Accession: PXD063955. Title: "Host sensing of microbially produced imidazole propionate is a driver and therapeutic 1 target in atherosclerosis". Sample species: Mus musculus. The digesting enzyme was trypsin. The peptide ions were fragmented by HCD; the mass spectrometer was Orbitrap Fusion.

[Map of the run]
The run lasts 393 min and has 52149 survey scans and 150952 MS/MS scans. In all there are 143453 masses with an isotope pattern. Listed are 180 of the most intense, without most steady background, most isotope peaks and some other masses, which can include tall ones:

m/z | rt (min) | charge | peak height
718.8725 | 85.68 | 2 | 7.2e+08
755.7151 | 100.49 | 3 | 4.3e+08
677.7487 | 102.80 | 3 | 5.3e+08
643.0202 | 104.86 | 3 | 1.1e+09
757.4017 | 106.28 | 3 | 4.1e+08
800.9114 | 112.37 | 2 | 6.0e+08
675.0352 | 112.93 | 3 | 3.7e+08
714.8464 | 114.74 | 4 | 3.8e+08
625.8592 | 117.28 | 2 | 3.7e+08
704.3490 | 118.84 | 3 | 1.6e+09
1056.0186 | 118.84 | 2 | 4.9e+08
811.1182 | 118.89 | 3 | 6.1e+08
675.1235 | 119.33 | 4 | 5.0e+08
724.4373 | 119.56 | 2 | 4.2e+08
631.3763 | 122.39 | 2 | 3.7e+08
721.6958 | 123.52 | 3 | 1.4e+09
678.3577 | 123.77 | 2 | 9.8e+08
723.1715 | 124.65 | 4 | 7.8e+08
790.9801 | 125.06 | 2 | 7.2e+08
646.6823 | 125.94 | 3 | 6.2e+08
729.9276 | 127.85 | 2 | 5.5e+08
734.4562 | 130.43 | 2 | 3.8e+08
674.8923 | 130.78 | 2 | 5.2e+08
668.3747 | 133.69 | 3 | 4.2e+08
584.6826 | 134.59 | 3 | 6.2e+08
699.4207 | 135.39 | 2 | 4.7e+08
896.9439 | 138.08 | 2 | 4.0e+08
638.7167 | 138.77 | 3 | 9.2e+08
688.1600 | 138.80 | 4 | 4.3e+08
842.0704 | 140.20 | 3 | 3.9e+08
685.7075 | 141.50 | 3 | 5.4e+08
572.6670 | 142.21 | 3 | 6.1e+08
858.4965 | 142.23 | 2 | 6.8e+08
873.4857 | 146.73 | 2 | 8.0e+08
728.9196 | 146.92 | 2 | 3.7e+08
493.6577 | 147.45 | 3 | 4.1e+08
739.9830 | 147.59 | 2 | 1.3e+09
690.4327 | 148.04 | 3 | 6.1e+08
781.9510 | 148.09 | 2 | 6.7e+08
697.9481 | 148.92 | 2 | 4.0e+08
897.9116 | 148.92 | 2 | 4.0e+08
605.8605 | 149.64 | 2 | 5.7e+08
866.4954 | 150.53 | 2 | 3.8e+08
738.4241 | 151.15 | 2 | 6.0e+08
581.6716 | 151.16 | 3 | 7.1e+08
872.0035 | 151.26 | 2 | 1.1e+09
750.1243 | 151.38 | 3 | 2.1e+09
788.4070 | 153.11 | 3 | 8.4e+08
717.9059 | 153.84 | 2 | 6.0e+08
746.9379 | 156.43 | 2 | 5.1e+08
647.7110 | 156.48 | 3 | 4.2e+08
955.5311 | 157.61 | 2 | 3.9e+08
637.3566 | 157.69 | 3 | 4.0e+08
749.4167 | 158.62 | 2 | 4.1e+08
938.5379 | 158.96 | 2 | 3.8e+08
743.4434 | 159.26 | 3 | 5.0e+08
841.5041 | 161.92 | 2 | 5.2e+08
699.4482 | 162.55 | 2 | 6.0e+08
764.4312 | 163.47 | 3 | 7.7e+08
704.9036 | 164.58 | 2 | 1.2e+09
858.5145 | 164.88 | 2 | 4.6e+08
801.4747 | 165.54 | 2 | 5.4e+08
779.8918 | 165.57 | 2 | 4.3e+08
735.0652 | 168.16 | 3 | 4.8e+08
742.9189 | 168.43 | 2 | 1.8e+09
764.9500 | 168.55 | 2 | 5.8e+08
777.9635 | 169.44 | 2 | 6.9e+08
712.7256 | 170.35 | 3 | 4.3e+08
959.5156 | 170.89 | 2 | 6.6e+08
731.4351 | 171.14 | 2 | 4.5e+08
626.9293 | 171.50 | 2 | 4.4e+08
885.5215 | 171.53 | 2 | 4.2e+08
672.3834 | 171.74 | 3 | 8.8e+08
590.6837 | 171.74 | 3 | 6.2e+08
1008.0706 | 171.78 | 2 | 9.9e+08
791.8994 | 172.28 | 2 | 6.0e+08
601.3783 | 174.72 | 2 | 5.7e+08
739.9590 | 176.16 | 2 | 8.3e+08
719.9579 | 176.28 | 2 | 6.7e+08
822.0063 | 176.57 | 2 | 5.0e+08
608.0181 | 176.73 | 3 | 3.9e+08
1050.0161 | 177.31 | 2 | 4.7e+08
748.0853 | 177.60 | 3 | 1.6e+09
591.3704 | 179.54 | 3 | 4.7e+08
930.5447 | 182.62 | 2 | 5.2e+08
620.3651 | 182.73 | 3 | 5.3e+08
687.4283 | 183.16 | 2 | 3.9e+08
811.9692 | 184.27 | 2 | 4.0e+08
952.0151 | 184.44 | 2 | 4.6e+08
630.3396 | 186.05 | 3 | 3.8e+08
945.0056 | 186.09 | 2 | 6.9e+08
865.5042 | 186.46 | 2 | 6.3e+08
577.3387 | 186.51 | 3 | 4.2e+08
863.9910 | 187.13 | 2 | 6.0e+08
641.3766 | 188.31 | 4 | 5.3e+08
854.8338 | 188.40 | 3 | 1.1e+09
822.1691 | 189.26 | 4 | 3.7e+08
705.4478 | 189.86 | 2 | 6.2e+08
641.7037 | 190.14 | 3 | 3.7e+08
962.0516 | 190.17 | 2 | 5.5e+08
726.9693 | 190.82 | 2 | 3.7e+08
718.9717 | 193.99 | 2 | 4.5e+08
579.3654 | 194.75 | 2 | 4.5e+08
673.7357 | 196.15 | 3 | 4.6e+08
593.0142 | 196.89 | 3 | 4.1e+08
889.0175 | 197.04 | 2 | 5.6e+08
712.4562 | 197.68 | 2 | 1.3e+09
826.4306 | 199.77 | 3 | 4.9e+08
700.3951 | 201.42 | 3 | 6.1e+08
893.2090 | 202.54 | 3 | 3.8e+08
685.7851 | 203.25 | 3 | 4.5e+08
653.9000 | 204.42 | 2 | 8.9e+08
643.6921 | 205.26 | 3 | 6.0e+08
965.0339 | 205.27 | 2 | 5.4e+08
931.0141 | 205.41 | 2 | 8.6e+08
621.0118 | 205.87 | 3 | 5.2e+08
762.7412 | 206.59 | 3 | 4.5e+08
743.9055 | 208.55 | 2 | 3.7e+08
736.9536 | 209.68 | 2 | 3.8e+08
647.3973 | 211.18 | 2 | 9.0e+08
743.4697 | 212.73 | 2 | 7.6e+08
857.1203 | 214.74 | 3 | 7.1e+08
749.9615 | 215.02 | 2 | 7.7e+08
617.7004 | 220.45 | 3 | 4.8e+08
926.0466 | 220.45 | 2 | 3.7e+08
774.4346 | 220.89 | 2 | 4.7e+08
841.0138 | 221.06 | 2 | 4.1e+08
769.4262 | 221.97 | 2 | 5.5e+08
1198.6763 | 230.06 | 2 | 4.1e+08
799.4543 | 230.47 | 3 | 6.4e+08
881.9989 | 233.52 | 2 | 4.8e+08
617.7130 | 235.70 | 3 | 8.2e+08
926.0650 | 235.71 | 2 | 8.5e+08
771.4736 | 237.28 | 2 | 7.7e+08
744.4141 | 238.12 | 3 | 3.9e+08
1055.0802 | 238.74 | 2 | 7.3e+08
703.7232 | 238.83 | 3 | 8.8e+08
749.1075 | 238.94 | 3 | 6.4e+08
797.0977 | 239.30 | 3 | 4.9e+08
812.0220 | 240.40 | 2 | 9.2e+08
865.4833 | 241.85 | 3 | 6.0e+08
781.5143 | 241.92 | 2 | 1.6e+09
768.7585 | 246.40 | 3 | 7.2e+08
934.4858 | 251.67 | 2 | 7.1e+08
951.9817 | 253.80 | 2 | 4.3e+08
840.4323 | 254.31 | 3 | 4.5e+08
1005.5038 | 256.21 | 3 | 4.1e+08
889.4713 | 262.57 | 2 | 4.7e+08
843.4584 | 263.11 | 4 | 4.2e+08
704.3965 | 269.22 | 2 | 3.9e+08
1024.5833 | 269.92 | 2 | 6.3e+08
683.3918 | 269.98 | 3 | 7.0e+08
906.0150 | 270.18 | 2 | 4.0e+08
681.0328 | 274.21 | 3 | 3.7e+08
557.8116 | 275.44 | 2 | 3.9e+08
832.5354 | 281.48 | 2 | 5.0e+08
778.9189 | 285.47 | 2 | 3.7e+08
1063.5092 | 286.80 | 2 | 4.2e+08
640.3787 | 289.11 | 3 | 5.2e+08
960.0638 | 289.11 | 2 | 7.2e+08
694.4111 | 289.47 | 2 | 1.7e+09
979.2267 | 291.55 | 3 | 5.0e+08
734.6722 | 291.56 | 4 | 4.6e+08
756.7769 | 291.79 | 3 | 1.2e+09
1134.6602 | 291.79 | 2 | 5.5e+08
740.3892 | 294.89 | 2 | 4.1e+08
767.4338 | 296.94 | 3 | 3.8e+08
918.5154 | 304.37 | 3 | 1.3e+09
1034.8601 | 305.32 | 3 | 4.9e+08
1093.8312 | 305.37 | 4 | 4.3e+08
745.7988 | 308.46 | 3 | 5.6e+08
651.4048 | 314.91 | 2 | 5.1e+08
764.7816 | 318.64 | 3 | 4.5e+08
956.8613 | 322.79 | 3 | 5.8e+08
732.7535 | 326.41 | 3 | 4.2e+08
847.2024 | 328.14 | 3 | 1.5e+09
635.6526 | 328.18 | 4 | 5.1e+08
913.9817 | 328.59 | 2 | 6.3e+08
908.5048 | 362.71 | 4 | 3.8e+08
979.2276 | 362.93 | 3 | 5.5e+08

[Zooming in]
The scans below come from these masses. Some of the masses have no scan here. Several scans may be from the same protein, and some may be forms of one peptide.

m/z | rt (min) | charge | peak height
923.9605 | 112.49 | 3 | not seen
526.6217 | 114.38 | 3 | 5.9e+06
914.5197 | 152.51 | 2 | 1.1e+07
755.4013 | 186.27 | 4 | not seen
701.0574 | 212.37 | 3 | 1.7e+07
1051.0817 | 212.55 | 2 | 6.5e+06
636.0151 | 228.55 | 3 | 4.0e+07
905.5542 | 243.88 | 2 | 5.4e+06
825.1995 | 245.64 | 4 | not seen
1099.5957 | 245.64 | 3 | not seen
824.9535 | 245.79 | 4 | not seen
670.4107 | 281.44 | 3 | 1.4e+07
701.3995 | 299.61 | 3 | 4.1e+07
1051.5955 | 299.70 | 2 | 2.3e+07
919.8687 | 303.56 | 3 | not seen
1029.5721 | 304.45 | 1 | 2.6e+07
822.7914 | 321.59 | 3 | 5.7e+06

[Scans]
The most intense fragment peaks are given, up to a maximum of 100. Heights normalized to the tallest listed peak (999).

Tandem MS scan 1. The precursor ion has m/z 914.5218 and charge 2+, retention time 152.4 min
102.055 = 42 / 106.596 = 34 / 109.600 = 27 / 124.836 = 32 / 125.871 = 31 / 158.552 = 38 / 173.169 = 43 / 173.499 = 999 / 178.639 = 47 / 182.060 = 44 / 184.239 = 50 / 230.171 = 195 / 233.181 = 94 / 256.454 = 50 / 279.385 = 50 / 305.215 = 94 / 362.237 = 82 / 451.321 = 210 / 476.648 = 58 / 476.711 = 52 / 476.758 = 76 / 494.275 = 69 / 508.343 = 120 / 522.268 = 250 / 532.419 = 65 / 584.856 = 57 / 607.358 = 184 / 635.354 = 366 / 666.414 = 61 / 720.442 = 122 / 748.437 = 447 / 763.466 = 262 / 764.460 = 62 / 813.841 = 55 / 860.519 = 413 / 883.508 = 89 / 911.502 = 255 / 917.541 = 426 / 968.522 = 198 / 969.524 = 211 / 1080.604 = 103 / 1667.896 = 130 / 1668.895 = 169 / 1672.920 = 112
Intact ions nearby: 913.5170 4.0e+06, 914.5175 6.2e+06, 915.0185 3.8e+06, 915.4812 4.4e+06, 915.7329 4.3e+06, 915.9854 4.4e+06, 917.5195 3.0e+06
Best hit: (+304.21)-GC(+57.02)LLYGPPGTGK(+304.21) [very high]
Annotated peaks:
- 305.215: intact tag
- 362.237: b1
- 451.321: y1
- 494.275: a2
- 508.343: y2
- 522.268: b2
- 607.358: a3
- 635.354: b3
- 666.414: y4
- 720.442: a4
- 748.437: b4
- 763.466: y5
- 860.519: y6
- 883.508: a5
- 911.502: b5
- 917.541: y7
- 968.522: b6
- 969.524: b6 iso1
- 1080.604: y8

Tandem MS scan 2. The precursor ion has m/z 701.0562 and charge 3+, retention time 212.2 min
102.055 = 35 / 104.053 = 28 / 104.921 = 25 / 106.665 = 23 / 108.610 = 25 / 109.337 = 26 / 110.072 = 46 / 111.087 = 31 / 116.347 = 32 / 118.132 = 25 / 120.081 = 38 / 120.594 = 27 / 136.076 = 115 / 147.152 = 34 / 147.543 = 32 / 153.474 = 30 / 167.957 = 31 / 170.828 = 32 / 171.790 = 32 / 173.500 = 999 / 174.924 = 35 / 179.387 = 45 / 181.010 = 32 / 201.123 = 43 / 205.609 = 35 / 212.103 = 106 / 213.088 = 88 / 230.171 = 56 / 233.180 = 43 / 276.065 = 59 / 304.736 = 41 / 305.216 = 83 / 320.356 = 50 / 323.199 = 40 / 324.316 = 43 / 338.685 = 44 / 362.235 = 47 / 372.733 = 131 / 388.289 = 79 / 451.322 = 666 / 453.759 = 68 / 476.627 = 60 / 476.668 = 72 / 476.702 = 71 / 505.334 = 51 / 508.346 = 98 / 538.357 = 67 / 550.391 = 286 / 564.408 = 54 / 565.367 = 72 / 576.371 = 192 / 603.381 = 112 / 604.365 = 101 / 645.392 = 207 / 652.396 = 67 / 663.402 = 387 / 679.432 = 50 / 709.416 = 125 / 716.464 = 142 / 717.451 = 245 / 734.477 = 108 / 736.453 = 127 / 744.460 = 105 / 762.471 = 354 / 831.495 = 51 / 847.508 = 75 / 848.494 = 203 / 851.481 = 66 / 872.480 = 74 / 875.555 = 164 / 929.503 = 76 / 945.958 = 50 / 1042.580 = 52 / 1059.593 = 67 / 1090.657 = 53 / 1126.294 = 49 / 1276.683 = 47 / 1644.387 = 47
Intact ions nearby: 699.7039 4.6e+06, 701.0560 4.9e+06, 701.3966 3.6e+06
Best hit: (+304.21)-SLASVLSGAC(+57.02)DGEVK(+304.21) [very high]
Annotated peaks:
- 102.055: immonium E
- 305.216: intact tag
- 451.322: y1
- 505.334: b2
- 550.391: y2
- 576.371: b3
- 645.392: b4-H2O
- 663.402: b4
- 679.432: y3
- 734.477: a5
- 736.453: y4
- 744.460: b5-H2O
- 762.471: b5
- 851.481: y5
- 875.555: b6
- 1090.657: b9

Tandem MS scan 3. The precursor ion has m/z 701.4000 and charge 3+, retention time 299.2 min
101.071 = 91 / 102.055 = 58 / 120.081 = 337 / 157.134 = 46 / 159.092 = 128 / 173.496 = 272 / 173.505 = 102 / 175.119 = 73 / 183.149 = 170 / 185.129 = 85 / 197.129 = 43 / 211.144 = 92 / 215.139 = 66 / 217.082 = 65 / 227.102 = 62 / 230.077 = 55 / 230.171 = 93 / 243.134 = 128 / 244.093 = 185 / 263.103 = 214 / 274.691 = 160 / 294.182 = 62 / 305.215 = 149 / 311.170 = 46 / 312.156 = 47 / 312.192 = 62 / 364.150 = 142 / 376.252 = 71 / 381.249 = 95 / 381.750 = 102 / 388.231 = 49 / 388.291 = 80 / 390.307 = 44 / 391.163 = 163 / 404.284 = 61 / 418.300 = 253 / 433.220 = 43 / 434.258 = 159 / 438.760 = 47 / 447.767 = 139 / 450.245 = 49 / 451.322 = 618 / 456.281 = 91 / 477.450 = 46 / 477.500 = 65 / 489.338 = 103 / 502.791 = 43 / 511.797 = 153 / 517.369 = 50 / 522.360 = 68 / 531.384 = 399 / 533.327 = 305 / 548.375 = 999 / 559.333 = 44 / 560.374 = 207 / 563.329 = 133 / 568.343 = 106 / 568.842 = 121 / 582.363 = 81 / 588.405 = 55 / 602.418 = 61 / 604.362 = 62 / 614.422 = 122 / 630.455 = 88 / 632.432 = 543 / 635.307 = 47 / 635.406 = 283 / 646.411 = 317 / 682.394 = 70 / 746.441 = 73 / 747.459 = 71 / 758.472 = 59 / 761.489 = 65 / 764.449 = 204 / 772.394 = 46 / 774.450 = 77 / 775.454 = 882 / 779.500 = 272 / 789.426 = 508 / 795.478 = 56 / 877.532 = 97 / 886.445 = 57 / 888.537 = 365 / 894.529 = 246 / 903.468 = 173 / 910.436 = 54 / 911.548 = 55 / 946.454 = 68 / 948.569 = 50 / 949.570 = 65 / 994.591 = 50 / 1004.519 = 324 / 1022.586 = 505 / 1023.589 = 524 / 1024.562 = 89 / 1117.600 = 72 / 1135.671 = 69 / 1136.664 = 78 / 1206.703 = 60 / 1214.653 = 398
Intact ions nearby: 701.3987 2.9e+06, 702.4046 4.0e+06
Best hit: (+304.21)-EVIELPLTNPELFQR [very high]
Annotated peaks:
- 101.071: immonium Q
- 102.055: immonium E
- 120.081: immonium F
- 175.119: y1
- 294.182: internal PLT-H2O
- 305.215: intact tag
- 312.192: internal PLT
- 433.220: y3-NH3
- 434.258: b1
- 450.245: y3
- 533.327: b2
- 563.329: y4
- 646.411: b3
- 747.459: a4
- 772.394: y6-NH3
- 775.454: b4
- 789.426: y6
- 886.445: y7-NH3
- 888.537: b5
- 903.468: y7
- 1004.519: y8
- 1117.600: y9
- 1214.653: y10

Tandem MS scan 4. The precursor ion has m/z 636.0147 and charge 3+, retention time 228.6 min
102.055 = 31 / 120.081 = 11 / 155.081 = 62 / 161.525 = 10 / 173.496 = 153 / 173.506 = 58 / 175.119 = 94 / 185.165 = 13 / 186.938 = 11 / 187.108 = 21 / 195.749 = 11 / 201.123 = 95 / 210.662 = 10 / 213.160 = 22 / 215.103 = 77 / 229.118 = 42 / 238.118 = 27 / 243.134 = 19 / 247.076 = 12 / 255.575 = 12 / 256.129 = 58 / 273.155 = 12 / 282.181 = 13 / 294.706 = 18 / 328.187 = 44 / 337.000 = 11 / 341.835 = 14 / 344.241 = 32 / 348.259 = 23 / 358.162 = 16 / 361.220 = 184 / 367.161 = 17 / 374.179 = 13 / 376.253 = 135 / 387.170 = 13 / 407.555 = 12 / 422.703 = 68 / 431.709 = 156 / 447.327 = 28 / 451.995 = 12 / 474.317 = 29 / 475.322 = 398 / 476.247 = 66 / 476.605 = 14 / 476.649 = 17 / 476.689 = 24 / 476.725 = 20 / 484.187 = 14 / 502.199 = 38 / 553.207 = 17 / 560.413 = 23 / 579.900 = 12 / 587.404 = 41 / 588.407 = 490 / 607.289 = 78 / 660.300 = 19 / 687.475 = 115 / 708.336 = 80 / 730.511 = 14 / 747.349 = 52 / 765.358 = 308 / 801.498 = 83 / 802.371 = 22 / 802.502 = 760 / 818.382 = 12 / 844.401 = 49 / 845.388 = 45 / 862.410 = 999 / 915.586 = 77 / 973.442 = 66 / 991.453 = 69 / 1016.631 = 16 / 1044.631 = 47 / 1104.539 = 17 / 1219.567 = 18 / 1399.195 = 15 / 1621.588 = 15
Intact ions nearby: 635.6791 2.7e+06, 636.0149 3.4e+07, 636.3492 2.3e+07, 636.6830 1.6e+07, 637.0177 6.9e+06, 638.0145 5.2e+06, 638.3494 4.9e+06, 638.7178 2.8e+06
Best hit: (+304.21)-AVLVDLEPGTMDSVR [very high]
Annotated peaks:
- 102.055: immonium E
- 155.081: internal PG
- 175.119: y1
- 185.165: internal VL-CO
- 187.108: internal SV
- 201.123: internal DL-CO
- 213.160: internal VL
- 215.103: internal VD
- 229.118: internal DL
- 238.118: internal PGT-H2O
- 243.134: internal LE
- 247.076: internal MD
- 256.129: internal PGT
- 328.187: internal LVD
- 348.259: a1
- 358.162: internal DLE
- 361.220: y3
- 374.179: y7-H2O^2
- 376.253: b1
- 387.170: internal PGTM
- 422.703: y8-H2O^2
- 431.709: y8^2
- 447.327: a2
- 475.322: b2
- 476.247: y4
- 502.199: internal PGTMD
- 560.413: a3
- 588.407: b3
- 607.289: y5
- 687.475: b4
- 708.336: y6
- 747.349: y7-H2O
- 765.358: y7
- 802.502: b5
- 844.401: y8-H2O
- 845.388: y8-NH3
- 862.410: y8
- 915.586: b6
- 973.442: y9-H2O
- 991.453: y9
- 1016.631: a7
- 1044.631: b7
- 1104.539: y10
- 1219.567: y11

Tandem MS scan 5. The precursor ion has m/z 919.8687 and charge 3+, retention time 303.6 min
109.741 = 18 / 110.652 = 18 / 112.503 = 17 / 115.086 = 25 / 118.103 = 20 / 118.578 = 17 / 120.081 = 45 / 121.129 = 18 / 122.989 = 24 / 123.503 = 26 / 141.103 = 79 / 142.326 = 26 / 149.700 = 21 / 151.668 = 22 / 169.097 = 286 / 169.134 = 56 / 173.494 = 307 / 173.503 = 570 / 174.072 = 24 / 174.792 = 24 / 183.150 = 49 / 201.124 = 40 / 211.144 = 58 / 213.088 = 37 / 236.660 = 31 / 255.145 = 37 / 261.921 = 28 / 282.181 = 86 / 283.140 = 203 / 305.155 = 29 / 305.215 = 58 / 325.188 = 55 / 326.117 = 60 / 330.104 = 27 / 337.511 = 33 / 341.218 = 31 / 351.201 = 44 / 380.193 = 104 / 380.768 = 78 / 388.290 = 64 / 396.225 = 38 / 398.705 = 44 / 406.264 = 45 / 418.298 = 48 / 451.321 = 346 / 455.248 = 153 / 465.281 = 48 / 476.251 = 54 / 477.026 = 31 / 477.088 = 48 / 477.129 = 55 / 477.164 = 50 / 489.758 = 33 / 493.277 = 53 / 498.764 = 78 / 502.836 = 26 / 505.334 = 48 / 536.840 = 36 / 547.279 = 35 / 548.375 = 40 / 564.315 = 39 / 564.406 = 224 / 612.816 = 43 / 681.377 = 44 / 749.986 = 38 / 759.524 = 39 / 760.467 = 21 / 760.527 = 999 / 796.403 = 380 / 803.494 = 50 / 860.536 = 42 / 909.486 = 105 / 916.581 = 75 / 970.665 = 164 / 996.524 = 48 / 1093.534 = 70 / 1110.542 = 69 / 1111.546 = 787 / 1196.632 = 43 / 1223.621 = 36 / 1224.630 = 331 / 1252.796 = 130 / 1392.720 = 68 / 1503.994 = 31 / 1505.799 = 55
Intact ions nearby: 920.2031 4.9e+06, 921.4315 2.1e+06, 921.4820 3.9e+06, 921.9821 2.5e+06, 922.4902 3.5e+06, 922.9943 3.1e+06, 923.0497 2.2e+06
Best hit: (+304.21)-TSSTDLSDIPALPANPIPVIK(+304.21) [very high]
Annotated peaks:
- 141.103: internal PA-CO
- 169.097: internal PA
- 183.150: internal IP-CO
- 201.124: internal LS
- 211.144: internal IP
- 282.181: internal IPA
- 283.140: internal PAN
- 305.215: intact tag
- 325.188: internal NPI
- 380.193: internal PANP
- 380.768: y4^2
- 396.225: internal LPAN
- 406.264: b1
- 451.321: y1
- 493.277: internal PANPI
- 564.315: internal PALPAN
- 564.406: y2
- 681.377: b4
- 760.527: y4
- 796.403: b5
- 909.486: b6
- 970.665: y6
- 996.524: b7
- 1093.534: b8-H2O
- 1111.546: b8
- 1196.632: a9
- 1224.630: b9
- 1252.796: y9
- 1392.720: b11
- 1505.799: b12

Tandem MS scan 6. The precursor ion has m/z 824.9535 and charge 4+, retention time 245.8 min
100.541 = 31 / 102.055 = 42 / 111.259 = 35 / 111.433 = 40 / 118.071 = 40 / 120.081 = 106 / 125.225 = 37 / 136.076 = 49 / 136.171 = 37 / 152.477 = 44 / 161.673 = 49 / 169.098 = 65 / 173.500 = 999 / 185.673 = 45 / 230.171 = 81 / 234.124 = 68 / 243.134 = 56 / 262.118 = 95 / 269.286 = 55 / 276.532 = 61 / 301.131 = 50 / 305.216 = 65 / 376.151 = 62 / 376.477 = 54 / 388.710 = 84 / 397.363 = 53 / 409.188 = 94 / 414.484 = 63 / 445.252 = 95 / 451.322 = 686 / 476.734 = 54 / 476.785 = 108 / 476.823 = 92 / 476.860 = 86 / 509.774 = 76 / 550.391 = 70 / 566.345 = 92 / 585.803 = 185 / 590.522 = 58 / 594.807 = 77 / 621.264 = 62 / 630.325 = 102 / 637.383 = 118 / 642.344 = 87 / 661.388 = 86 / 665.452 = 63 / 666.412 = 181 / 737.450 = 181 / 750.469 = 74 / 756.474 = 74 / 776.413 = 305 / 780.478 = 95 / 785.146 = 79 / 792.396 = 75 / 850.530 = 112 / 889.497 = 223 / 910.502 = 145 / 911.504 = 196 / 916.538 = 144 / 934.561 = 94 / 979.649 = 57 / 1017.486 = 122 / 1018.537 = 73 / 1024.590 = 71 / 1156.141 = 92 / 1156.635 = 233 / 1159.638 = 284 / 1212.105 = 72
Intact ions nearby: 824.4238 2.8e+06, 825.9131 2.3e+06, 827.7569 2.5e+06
Best hit: (+304.21)-EQVDLETSAVQSETVPASASLLASQK(+304.21) [high]
Annotated peaks:
- 102.055: immonium E
- 305.216: intact tag
- 451.322: y1
- 661.388: b3
- 666.412: y3
- 737.450: y4
- 776.413: b4
- 850.530: y5
- 889.497: b5
- 1018.537: b6

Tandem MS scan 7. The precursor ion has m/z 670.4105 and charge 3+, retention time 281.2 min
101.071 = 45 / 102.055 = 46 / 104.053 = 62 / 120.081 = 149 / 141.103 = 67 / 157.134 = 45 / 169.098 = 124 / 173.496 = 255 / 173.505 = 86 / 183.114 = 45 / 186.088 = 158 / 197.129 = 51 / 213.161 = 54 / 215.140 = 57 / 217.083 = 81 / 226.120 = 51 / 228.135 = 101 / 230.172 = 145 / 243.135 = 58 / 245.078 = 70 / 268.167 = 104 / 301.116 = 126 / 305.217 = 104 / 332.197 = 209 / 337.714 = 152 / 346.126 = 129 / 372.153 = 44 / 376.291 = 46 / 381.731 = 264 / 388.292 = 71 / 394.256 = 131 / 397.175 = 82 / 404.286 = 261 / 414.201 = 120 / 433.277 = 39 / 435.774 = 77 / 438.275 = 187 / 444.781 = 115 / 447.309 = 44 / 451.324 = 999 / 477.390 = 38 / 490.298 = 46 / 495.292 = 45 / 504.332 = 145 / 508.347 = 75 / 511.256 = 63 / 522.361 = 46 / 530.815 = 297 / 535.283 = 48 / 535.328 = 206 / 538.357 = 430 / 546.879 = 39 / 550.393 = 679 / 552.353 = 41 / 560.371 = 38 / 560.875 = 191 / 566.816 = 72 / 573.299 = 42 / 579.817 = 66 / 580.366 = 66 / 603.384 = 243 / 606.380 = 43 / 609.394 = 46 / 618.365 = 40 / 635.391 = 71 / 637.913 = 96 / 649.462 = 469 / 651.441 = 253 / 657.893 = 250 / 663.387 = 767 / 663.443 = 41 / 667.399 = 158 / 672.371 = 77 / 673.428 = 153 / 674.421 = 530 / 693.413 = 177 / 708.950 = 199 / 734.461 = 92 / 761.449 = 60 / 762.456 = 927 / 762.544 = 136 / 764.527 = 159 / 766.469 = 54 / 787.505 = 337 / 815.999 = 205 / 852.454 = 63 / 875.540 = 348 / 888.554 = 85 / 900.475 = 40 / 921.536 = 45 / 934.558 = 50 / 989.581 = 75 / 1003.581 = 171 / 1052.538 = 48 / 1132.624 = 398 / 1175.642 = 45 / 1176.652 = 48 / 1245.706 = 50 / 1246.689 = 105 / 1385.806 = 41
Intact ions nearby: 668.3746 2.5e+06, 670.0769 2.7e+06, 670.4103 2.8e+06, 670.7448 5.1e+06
Best hit: (+304.21)-QGLAITDEILLSK(+304.21) [very high]
Annotated peaks:
- 101.071: immonium Q
- 102.055: immonium E
- 305.217: intact tag
- 346.126: internal TDE
- 433.277: b1
- 451.324: y1
- 490.298: b2
- 538.357: y2
- 603.384: b3
- 651.441: y3
- 674.421: b4
- 764.527: y4
- 787.505: b5
- 888.554: b6
- 1003.581: b7
- 1132.624: b8
- 1245.706: b9
Probable co-eluting peptide: (+304.21)-VMQVLNADAIVVK(+304.21), 3+, precursor 670.08. Ions: b2 535.328, y2 550.393, y3 649.462, b3 663.387, b4 762.456, y4 762.544, b5 875.540, b6 989.581, b9 1246.689

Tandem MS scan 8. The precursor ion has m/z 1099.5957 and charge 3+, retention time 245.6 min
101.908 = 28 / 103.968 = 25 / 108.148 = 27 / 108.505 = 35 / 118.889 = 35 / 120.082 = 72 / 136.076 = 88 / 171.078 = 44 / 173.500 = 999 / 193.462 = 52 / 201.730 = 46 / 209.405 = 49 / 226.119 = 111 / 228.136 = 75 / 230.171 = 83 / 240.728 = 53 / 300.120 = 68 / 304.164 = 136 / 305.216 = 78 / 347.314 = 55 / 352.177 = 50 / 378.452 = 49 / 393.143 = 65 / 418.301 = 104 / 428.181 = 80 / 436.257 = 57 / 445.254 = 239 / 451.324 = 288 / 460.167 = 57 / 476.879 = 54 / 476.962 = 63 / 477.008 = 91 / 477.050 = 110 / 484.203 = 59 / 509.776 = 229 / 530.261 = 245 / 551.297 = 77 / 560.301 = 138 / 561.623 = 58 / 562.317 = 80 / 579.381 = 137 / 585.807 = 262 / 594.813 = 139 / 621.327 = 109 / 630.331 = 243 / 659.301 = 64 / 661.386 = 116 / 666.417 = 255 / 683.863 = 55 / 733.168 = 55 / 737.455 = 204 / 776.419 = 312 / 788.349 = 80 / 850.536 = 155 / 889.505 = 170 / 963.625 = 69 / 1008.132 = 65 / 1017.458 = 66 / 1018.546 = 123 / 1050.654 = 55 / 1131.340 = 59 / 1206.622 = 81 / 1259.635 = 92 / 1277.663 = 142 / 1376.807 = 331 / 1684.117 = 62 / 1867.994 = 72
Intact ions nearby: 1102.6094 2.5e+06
The same neutral mass as scan 6, at another charge and at about the same time. The peaks in common include scan 6's b3, b4, b5, b6, y1, y3, y4 and y5.
Best hit: (+304.21)-EQVDLETSAVQSETVPASASLLASQK(+304.21) [very high]
Annotated peaks:
- 305.216: intact tag
- 451.324: y1
- 562.317: b2
- 579.381: y2
- 661.386: b3
- 666.417: y3
- 737.455: y4
- 776.419: b4
- 850.536: y5
- 889.505: b5
- 963.625: y6
- 1018.546: b6
- 1050.654: y7
- 1206.622: b8
- 1259.635: b9-H2O
- 1277.663: b9
- 1376.807: y11

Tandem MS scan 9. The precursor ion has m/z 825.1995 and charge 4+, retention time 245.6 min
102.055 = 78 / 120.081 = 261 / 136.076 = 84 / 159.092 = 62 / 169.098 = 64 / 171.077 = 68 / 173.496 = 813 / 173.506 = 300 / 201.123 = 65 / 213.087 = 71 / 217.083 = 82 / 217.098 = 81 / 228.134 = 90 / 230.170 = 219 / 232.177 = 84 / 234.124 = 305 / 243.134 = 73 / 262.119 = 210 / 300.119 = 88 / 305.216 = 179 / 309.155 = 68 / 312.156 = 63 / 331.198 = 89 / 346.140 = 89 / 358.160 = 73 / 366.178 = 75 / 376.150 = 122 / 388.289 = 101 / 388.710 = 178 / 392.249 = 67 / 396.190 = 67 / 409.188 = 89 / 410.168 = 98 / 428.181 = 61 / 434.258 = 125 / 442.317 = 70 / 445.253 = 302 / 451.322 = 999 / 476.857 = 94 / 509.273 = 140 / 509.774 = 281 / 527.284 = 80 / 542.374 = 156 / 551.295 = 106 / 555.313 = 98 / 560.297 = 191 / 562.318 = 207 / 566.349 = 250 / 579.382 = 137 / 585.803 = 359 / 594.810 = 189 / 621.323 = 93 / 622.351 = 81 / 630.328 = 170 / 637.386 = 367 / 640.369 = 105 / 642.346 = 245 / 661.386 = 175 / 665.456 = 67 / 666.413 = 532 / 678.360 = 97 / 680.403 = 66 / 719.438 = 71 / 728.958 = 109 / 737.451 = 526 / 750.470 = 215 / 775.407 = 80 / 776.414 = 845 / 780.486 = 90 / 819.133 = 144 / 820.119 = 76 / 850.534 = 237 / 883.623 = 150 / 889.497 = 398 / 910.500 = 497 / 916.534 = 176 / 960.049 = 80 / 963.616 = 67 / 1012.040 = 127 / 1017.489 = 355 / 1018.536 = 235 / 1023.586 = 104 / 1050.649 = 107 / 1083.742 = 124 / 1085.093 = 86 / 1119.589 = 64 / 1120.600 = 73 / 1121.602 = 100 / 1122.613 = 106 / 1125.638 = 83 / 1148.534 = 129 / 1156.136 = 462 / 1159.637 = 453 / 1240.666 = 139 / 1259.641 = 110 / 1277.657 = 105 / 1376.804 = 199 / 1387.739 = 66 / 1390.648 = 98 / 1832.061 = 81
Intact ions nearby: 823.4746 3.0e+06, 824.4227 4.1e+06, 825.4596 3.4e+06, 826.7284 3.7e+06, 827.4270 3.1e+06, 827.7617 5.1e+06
Best hit: (+304.21)-EQVDLETSAVQSETVPASASLLASQK(+304.21) via the M+1 peak [very high]
Annotated peaks:
- 102.055: immonium E
- 305.216: intact tag
- 358.160: internal DLE
- 434.258: b1
- 451.322: y1
- 527.284: internal PASASL
- 562.318: b2
- 579.382: y2
- 661.386: b3
- 666.413: y3
- 719.438: y4-H2O
- 737.451: y4
- 776.414: b4
- 850.534: y5
- 889.497: b5
- 963.616: y6
- 1018.536: b6
- 1050.649: y7
- 1119.589: b7
- 1120.600: b7 iso1
- 1121.602: b7 iso2
- 1122.613: b7 iso3
- 1259.641: b9-H2O
- 1277.657: b9
- 1376.804: y11

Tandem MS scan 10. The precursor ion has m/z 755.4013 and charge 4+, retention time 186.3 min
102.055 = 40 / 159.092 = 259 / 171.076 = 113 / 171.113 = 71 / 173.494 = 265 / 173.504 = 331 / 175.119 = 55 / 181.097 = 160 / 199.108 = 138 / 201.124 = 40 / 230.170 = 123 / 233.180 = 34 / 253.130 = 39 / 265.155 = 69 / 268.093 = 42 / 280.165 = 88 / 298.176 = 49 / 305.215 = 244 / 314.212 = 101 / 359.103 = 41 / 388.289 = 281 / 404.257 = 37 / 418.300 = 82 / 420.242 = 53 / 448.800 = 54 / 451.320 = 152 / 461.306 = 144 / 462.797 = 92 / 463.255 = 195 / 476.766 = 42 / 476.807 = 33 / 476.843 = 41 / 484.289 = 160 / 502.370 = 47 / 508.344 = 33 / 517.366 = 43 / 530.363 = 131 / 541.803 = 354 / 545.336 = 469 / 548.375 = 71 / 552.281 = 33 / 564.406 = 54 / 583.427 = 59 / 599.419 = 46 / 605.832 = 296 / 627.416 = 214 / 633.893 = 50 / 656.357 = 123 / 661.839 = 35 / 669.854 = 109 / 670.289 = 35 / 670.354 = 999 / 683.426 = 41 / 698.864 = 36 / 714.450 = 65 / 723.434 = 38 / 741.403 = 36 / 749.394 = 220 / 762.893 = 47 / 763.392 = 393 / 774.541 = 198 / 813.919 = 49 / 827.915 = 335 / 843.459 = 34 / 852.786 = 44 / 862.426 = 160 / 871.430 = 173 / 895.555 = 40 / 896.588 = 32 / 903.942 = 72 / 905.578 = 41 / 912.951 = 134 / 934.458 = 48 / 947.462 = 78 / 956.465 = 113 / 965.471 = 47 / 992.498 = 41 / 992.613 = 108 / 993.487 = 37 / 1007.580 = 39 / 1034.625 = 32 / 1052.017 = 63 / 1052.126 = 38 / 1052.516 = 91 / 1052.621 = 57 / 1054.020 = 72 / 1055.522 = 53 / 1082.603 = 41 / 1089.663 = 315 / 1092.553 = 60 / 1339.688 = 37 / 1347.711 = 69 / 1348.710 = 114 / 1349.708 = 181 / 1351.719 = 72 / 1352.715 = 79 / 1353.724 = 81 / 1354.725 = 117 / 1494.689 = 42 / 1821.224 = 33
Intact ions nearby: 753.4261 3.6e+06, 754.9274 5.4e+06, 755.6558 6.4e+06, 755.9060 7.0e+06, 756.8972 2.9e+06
Best hit: (+304.21)-DK(+304.21)DDQEWESTSPPK(+304.21)PTVF [very high]
Annotated peaks:
- 102.055: immonium E
- 159.092: immonium W
- 171.113: internal PT-CO
- 181.097: internal PT-H2O
- 199.108: internal PT
- 201.124: internal TV
- 265.155: y2
- 280.165: internal PTV-H2O
- 298.176: internal PTV
- 305.215: intact tag
- 420.242: b1
- 463.255: y4
- 484.289: b3^2
- 502.370: internal PK(+304.21)-CO
- 530.363: internal PK(+304.21)
- 541.803: b4^2
- 545.336: y7^2
- 605.832: b5^2
- 627.416: internal PPK(+304.21)
- 661.839: b6-NH3^2
- 670.354: b6^2
- 714.450: internal SPPK(+304.21)
- 763.392: b7^2
- 827.915: b8^2
- 852.786: b14^3
- 862.426: b9-H2O^2
- 871.430: b9^2
- 895.555: y5
- 912.951: b10-H2O^2
- 956.465: b11-H2O^2
- 965.471: b11^2
- 992.613: y6
- 1082.603: b4
- 1089.663: y7
- 1339.688: b6

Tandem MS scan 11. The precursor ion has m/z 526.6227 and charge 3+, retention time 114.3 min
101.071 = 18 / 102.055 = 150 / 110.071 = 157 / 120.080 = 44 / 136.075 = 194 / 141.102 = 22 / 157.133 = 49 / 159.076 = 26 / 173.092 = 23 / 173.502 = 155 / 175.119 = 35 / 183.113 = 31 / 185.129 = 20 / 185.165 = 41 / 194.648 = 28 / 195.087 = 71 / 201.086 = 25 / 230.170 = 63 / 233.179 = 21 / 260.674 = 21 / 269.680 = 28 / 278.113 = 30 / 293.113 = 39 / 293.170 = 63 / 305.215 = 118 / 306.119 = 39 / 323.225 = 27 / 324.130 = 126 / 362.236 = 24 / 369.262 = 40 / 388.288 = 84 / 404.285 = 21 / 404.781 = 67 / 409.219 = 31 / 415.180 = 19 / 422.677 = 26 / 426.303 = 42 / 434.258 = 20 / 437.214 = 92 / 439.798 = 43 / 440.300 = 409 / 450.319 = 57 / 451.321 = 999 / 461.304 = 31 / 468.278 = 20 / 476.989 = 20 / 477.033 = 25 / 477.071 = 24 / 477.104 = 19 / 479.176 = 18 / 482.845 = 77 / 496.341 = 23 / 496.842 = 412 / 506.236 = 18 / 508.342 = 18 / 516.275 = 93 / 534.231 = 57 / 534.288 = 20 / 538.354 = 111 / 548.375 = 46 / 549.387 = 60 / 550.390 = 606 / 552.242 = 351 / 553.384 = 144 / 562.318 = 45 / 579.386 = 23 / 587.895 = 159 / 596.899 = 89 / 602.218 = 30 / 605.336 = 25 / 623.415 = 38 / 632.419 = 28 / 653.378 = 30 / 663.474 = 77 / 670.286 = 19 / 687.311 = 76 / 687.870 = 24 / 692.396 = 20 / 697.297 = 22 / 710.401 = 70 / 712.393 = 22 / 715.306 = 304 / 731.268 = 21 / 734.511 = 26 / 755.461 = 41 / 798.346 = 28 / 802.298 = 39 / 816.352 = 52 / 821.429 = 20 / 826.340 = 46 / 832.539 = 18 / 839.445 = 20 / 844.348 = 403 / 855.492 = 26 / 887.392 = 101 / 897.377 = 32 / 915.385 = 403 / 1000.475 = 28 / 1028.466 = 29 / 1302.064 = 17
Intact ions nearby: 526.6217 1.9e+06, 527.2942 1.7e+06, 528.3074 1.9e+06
Best hit: HGEIDYEAIVK(+304.21) [very high]
Annotated peaks:
- 102.055: immonium E
- 110.071: immonium H
- 136.075: immonium Y
- 157.133: internal AI-CO
- 173.092: internal EA-CO
- 185.129: internal AI
- 195.087: b2
- 201.086: internal EA
- 293.113: internal YE
- 305.215: intact tag
- 306.119: b3-H2O
- 324.130: b3
- 409.219: a4
- 415.180: internal GEID
- 422.677: b7^2
- 437.214: b4
- 451.321: y1
- 479.176: internal DYEA
- 534.231: b5-H2O
- 550.390: y2
- 552.242: b5
- 562.318: y7-H2O^2
- 663.474: y3
- 687.311: a6
- 692.396: y9^2
- 697.297: b6-H2O
- 712.393: y10-NH3^2
- 715.306: b6
- 734.511: y4
- 816.352: a7
- 826.340: b7-H2O
- 844.348: b7
- 887.392: a8
- 897.377: b8-H2O
- 915.385: b8
- 1000.475: a9
- 1028.466: b9

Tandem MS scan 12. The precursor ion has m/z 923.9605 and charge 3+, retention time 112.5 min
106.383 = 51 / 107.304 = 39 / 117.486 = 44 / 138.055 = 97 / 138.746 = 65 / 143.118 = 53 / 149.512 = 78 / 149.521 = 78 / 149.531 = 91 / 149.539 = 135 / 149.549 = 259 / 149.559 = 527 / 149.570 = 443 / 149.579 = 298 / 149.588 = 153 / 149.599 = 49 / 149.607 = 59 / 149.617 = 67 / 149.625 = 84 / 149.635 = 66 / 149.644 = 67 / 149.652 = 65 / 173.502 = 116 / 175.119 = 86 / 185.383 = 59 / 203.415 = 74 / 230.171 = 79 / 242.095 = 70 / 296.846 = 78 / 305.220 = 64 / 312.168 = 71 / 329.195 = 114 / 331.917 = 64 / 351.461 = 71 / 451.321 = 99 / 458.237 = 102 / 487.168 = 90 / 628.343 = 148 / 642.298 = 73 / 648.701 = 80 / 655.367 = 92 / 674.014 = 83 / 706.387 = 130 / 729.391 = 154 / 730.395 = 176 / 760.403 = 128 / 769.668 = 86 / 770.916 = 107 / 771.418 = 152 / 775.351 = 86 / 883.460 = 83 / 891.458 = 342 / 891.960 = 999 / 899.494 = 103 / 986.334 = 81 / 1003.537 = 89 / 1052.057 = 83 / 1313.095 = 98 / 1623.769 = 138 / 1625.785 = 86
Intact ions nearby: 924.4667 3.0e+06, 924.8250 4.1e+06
Best hit: not identified

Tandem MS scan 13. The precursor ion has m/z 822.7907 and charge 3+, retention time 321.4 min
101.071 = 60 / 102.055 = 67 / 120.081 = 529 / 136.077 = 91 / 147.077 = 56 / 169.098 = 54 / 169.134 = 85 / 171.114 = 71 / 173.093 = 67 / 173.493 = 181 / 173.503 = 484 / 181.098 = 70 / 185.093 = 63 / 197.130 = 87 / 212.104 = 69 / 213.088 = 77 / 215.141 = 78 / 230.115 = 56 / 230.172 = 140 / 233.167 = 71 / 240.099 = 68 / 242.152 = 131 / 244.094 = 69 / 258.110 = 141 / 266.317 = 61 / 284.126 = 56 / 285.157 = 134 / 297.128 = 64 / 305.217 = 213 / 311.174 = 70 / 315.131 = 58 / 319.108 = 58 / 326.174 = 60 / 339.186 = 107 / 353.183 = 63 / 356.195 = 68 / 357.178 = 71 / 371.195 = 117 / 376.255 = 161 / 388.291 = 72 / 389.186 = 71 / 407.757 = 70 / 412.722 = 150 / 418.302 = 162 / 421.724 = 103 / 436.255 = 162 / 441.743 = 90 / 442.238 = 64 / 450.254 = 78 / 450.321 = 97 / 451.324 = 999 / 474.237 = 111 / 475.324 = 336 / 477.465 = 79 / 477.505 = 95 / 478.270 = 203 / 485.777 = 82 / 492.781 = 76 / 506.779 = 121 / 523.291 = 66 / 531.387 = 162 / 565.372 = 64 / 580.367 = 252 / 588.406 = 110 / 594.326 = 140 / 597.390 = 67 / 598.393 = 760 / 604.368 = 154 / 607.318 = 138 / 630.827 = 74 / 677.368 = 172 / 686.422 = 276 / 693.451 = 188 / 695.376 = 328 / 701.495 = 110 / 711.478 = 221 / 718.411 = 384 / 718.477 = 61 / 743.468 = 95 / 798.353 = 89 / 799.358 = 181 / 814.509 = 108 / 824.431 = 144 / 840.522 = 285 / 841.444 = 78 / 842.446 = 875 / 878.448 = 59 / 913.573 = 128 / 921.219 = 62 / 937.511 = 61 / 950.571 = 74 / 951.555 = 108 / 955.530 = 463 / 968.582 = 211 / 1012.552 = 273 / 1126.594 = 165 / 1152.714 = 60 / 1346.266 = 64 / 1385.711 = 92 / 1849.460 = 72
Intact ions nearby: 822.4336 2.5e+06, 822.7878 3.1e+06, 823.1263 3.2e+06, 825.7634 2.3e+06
Best hit: (+304.21)-MSATFIGNSTAIQELFK(+304.21) [high] or (+304.21)-MASTFIGNSTAIQELFK(+304.21) [very low]
Annotated peaks, assuming the first:
- 101.071: immonium Q
- 102.055: immonium E
- 120.081: immonium F
- 171.114: internal IG
- 173.093: internal AT
- 230.115: internal QE-CO
- 240.099: internal QE-H2O
- 242.152: internal IQ
- 258.110: internal QE
- 285.157: internal IGN
- 305.217: intact tag
- 353.183: internal IQE-H2O
- 371.195: internal IQE
- 436.255: b1
- 451.324: y1
- 523.291: b2
- 594.326: b3
- 598.393: y2
- 677.368: b4-H2O
- 695.376: b4
- 711.478: y3
- 824.431: b5-H2O
- 840.522: y4
- 842.446: b5
- 937.511: b6-H2O
- 950.571: y5-H2O
- 951.555: y5-NH3
- 955.530: b6
- 968.582: y5
- 1012.552: b7
- 1126.594: b8
- 1385.711: b11

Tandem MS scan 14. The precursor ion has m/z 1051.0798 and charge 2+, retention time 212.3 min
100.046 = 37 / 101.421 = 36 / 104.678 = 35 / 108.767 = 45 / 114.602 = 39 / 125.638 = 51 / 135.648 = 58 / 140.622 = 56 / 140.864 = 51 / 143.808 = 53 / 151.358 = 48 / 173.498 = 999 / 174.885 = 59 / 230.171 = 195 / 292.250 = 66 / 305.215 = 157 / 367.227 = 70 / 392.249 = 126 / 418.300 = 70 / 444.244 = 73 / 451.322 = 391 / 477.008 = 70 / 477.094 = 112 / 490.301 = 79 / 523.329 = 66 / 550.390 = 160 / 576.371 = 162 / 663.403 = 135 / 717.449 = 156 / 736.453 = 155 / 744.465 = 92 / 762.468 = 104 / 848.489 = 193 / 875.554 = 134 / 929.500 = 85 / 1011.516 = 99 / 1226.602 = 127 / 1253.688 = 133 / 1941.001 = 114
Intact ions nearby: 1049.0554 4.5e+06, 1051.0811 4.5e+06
The same neutral mass as scan 2, in a different charge state and at about the same time. Recurring here: scan 2's b3, b4, b5, b6, y1, y2 and y4.
Best hit: (+304.21)-SLASVLSGAC(+57.02)DGEVK(+304.21) [very high]
Annotated peaks:
- 305.215: intact tag
- 392.249: b1
- 451.322: y1
- 550.390: y2
- 576.371: b3
- 663.403: b4
- 736.453: y4
- 744.465: b5-H2O
- 762.468: b5
- 875.554: b6
- 1011.516: y6
- 1226.602: y9

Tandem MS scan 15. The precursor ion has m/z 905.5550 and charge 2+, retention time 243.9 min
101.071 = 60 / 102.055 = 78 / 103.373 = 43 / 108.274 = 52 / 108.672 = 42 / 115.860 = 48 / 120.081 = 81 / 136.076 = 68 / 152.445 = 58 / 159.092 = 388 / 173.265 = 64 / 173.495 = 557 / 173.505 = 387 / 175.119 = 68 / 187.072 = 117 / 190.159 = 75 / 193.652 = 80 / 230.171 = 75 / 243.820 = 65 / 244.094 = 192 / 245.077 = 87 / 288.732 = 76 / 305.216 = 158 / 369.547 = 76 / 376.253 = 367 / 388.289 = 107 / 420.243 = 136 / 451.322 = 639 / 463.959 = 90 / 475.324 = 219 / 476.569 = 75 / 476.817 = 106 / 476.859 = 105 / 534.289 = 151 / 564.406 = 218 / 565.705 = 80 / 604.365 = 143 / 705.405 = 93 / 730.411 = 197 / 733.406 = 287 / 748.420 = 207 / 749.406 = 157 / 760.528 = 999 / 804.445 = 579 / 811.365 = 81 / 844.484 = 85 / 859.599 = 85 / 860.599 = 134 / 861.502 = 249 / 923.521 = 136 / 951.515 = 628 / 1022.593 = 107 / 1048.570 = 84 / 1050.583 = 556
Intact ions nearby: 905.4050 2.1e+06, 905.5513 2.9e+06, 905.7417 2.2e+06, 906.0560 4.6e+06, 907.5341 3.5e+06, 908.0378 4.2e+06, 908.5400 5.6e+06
Best hit: (+304.21)-AVEEAFVPVIK(+304.21) [very high]
Annotated peaks:
- 102.055: immonium E
- 120.081: immonium F
- 305.216: intact tag
- 376.253: b1
- 451.322: y1
- 475.324: b2
- 564.406: y2
- 604.365: b3
- 733.406: b4
- 760.528: y4
- 804.445: b5
- 859.599: y5
- 923.521: a6
- 951.515: b6
- 1022.593: a7
- 1050.583: b7

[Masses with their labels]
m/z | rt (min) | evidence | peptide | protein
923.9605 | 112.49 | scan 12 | unknown | -
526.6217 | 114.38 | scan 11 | HGEIDYEAIVK(+304.21) | Psmc6
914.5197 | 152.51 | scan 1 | (+304.21)-GC(+57.02)LLYGPPGTGK(+304.21) | Psmc6
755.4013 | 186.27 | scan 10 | (+304.21)-DK(+304.21)DDQEWESTSPPK(+304.21)PTVF | Dap
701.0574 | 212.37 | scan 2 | (+304.21)-SLASVLSGAC(+57.02)DGEVK(+304.21) | Dcaf13
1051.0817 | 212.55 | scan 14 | (+304.21)-SLASVLSGAC(+57.02)DGEVK(+304.21) | Dcaf13
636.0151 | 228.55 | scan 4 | (+304.21)-AVLVDLEPGTMDSVR | Tubb4b (or a close relative)
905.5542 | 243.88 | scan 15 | (+304.21)-AVEEAFVPVIK(+304.21) | Papola (or a close relative)
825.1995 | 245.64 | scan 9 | (+304.21)-EQVDLETSAVQSETVPASASLLASQK(+304.21) via the M+1 peak | Papola
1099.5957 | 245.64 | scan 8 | (+304.21)-EQVDLETSAVQSETVPASASLLASQK(+304.21) | Papola
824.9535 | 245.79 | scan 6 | (+304.21)-EQVDLETSAVQSETVPASASLLASQK(+304.21) | Papola
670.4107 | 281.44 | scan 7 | (+304.21)-QGLAITDEILLSK(+304.21) | Papola
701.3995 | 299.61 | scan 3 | (+304.21)-EVIELPLTNPELFQR | Psmc6
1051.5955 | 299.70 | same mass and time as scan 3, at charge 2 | (+304.21)-EVIELPLTNPELFQR | Psmc6
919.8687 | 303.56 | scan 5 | (+304.21)-TSSTDLSDIPALPANPIPVIK(+304.21) | Papola
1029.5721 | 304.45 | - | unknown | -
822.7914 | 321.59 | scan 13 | (+304.21)-MSATFIGNSTAIQELFK(+304.21) | Tubb4b (or a close relative)

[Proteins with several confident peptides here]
- Scans 1, 3 and 11: 3 peptides of 26S proteasome regulatory subunit 10B (Psmc6, P62334). These scans cover residues 147-161, 169-180 and 323-333 of its 389 residues.
- Scans 4 and 13: 2 peptides of Tubulin beta-4B chain (Tubb4b, P68372). These scans cover residues 63-77 and 363-379 of its 445 residues. Each could also come from a close relative.
- Scans 5, 6, 7, 8, 9 and 15: 4 peptides of Poly(A) polymerase alpha (Papola, Q61183). These scans cover residues 148-158, 343-355 and 684-730 of its 739 residues. 1 of the peptides could also come from a close relative.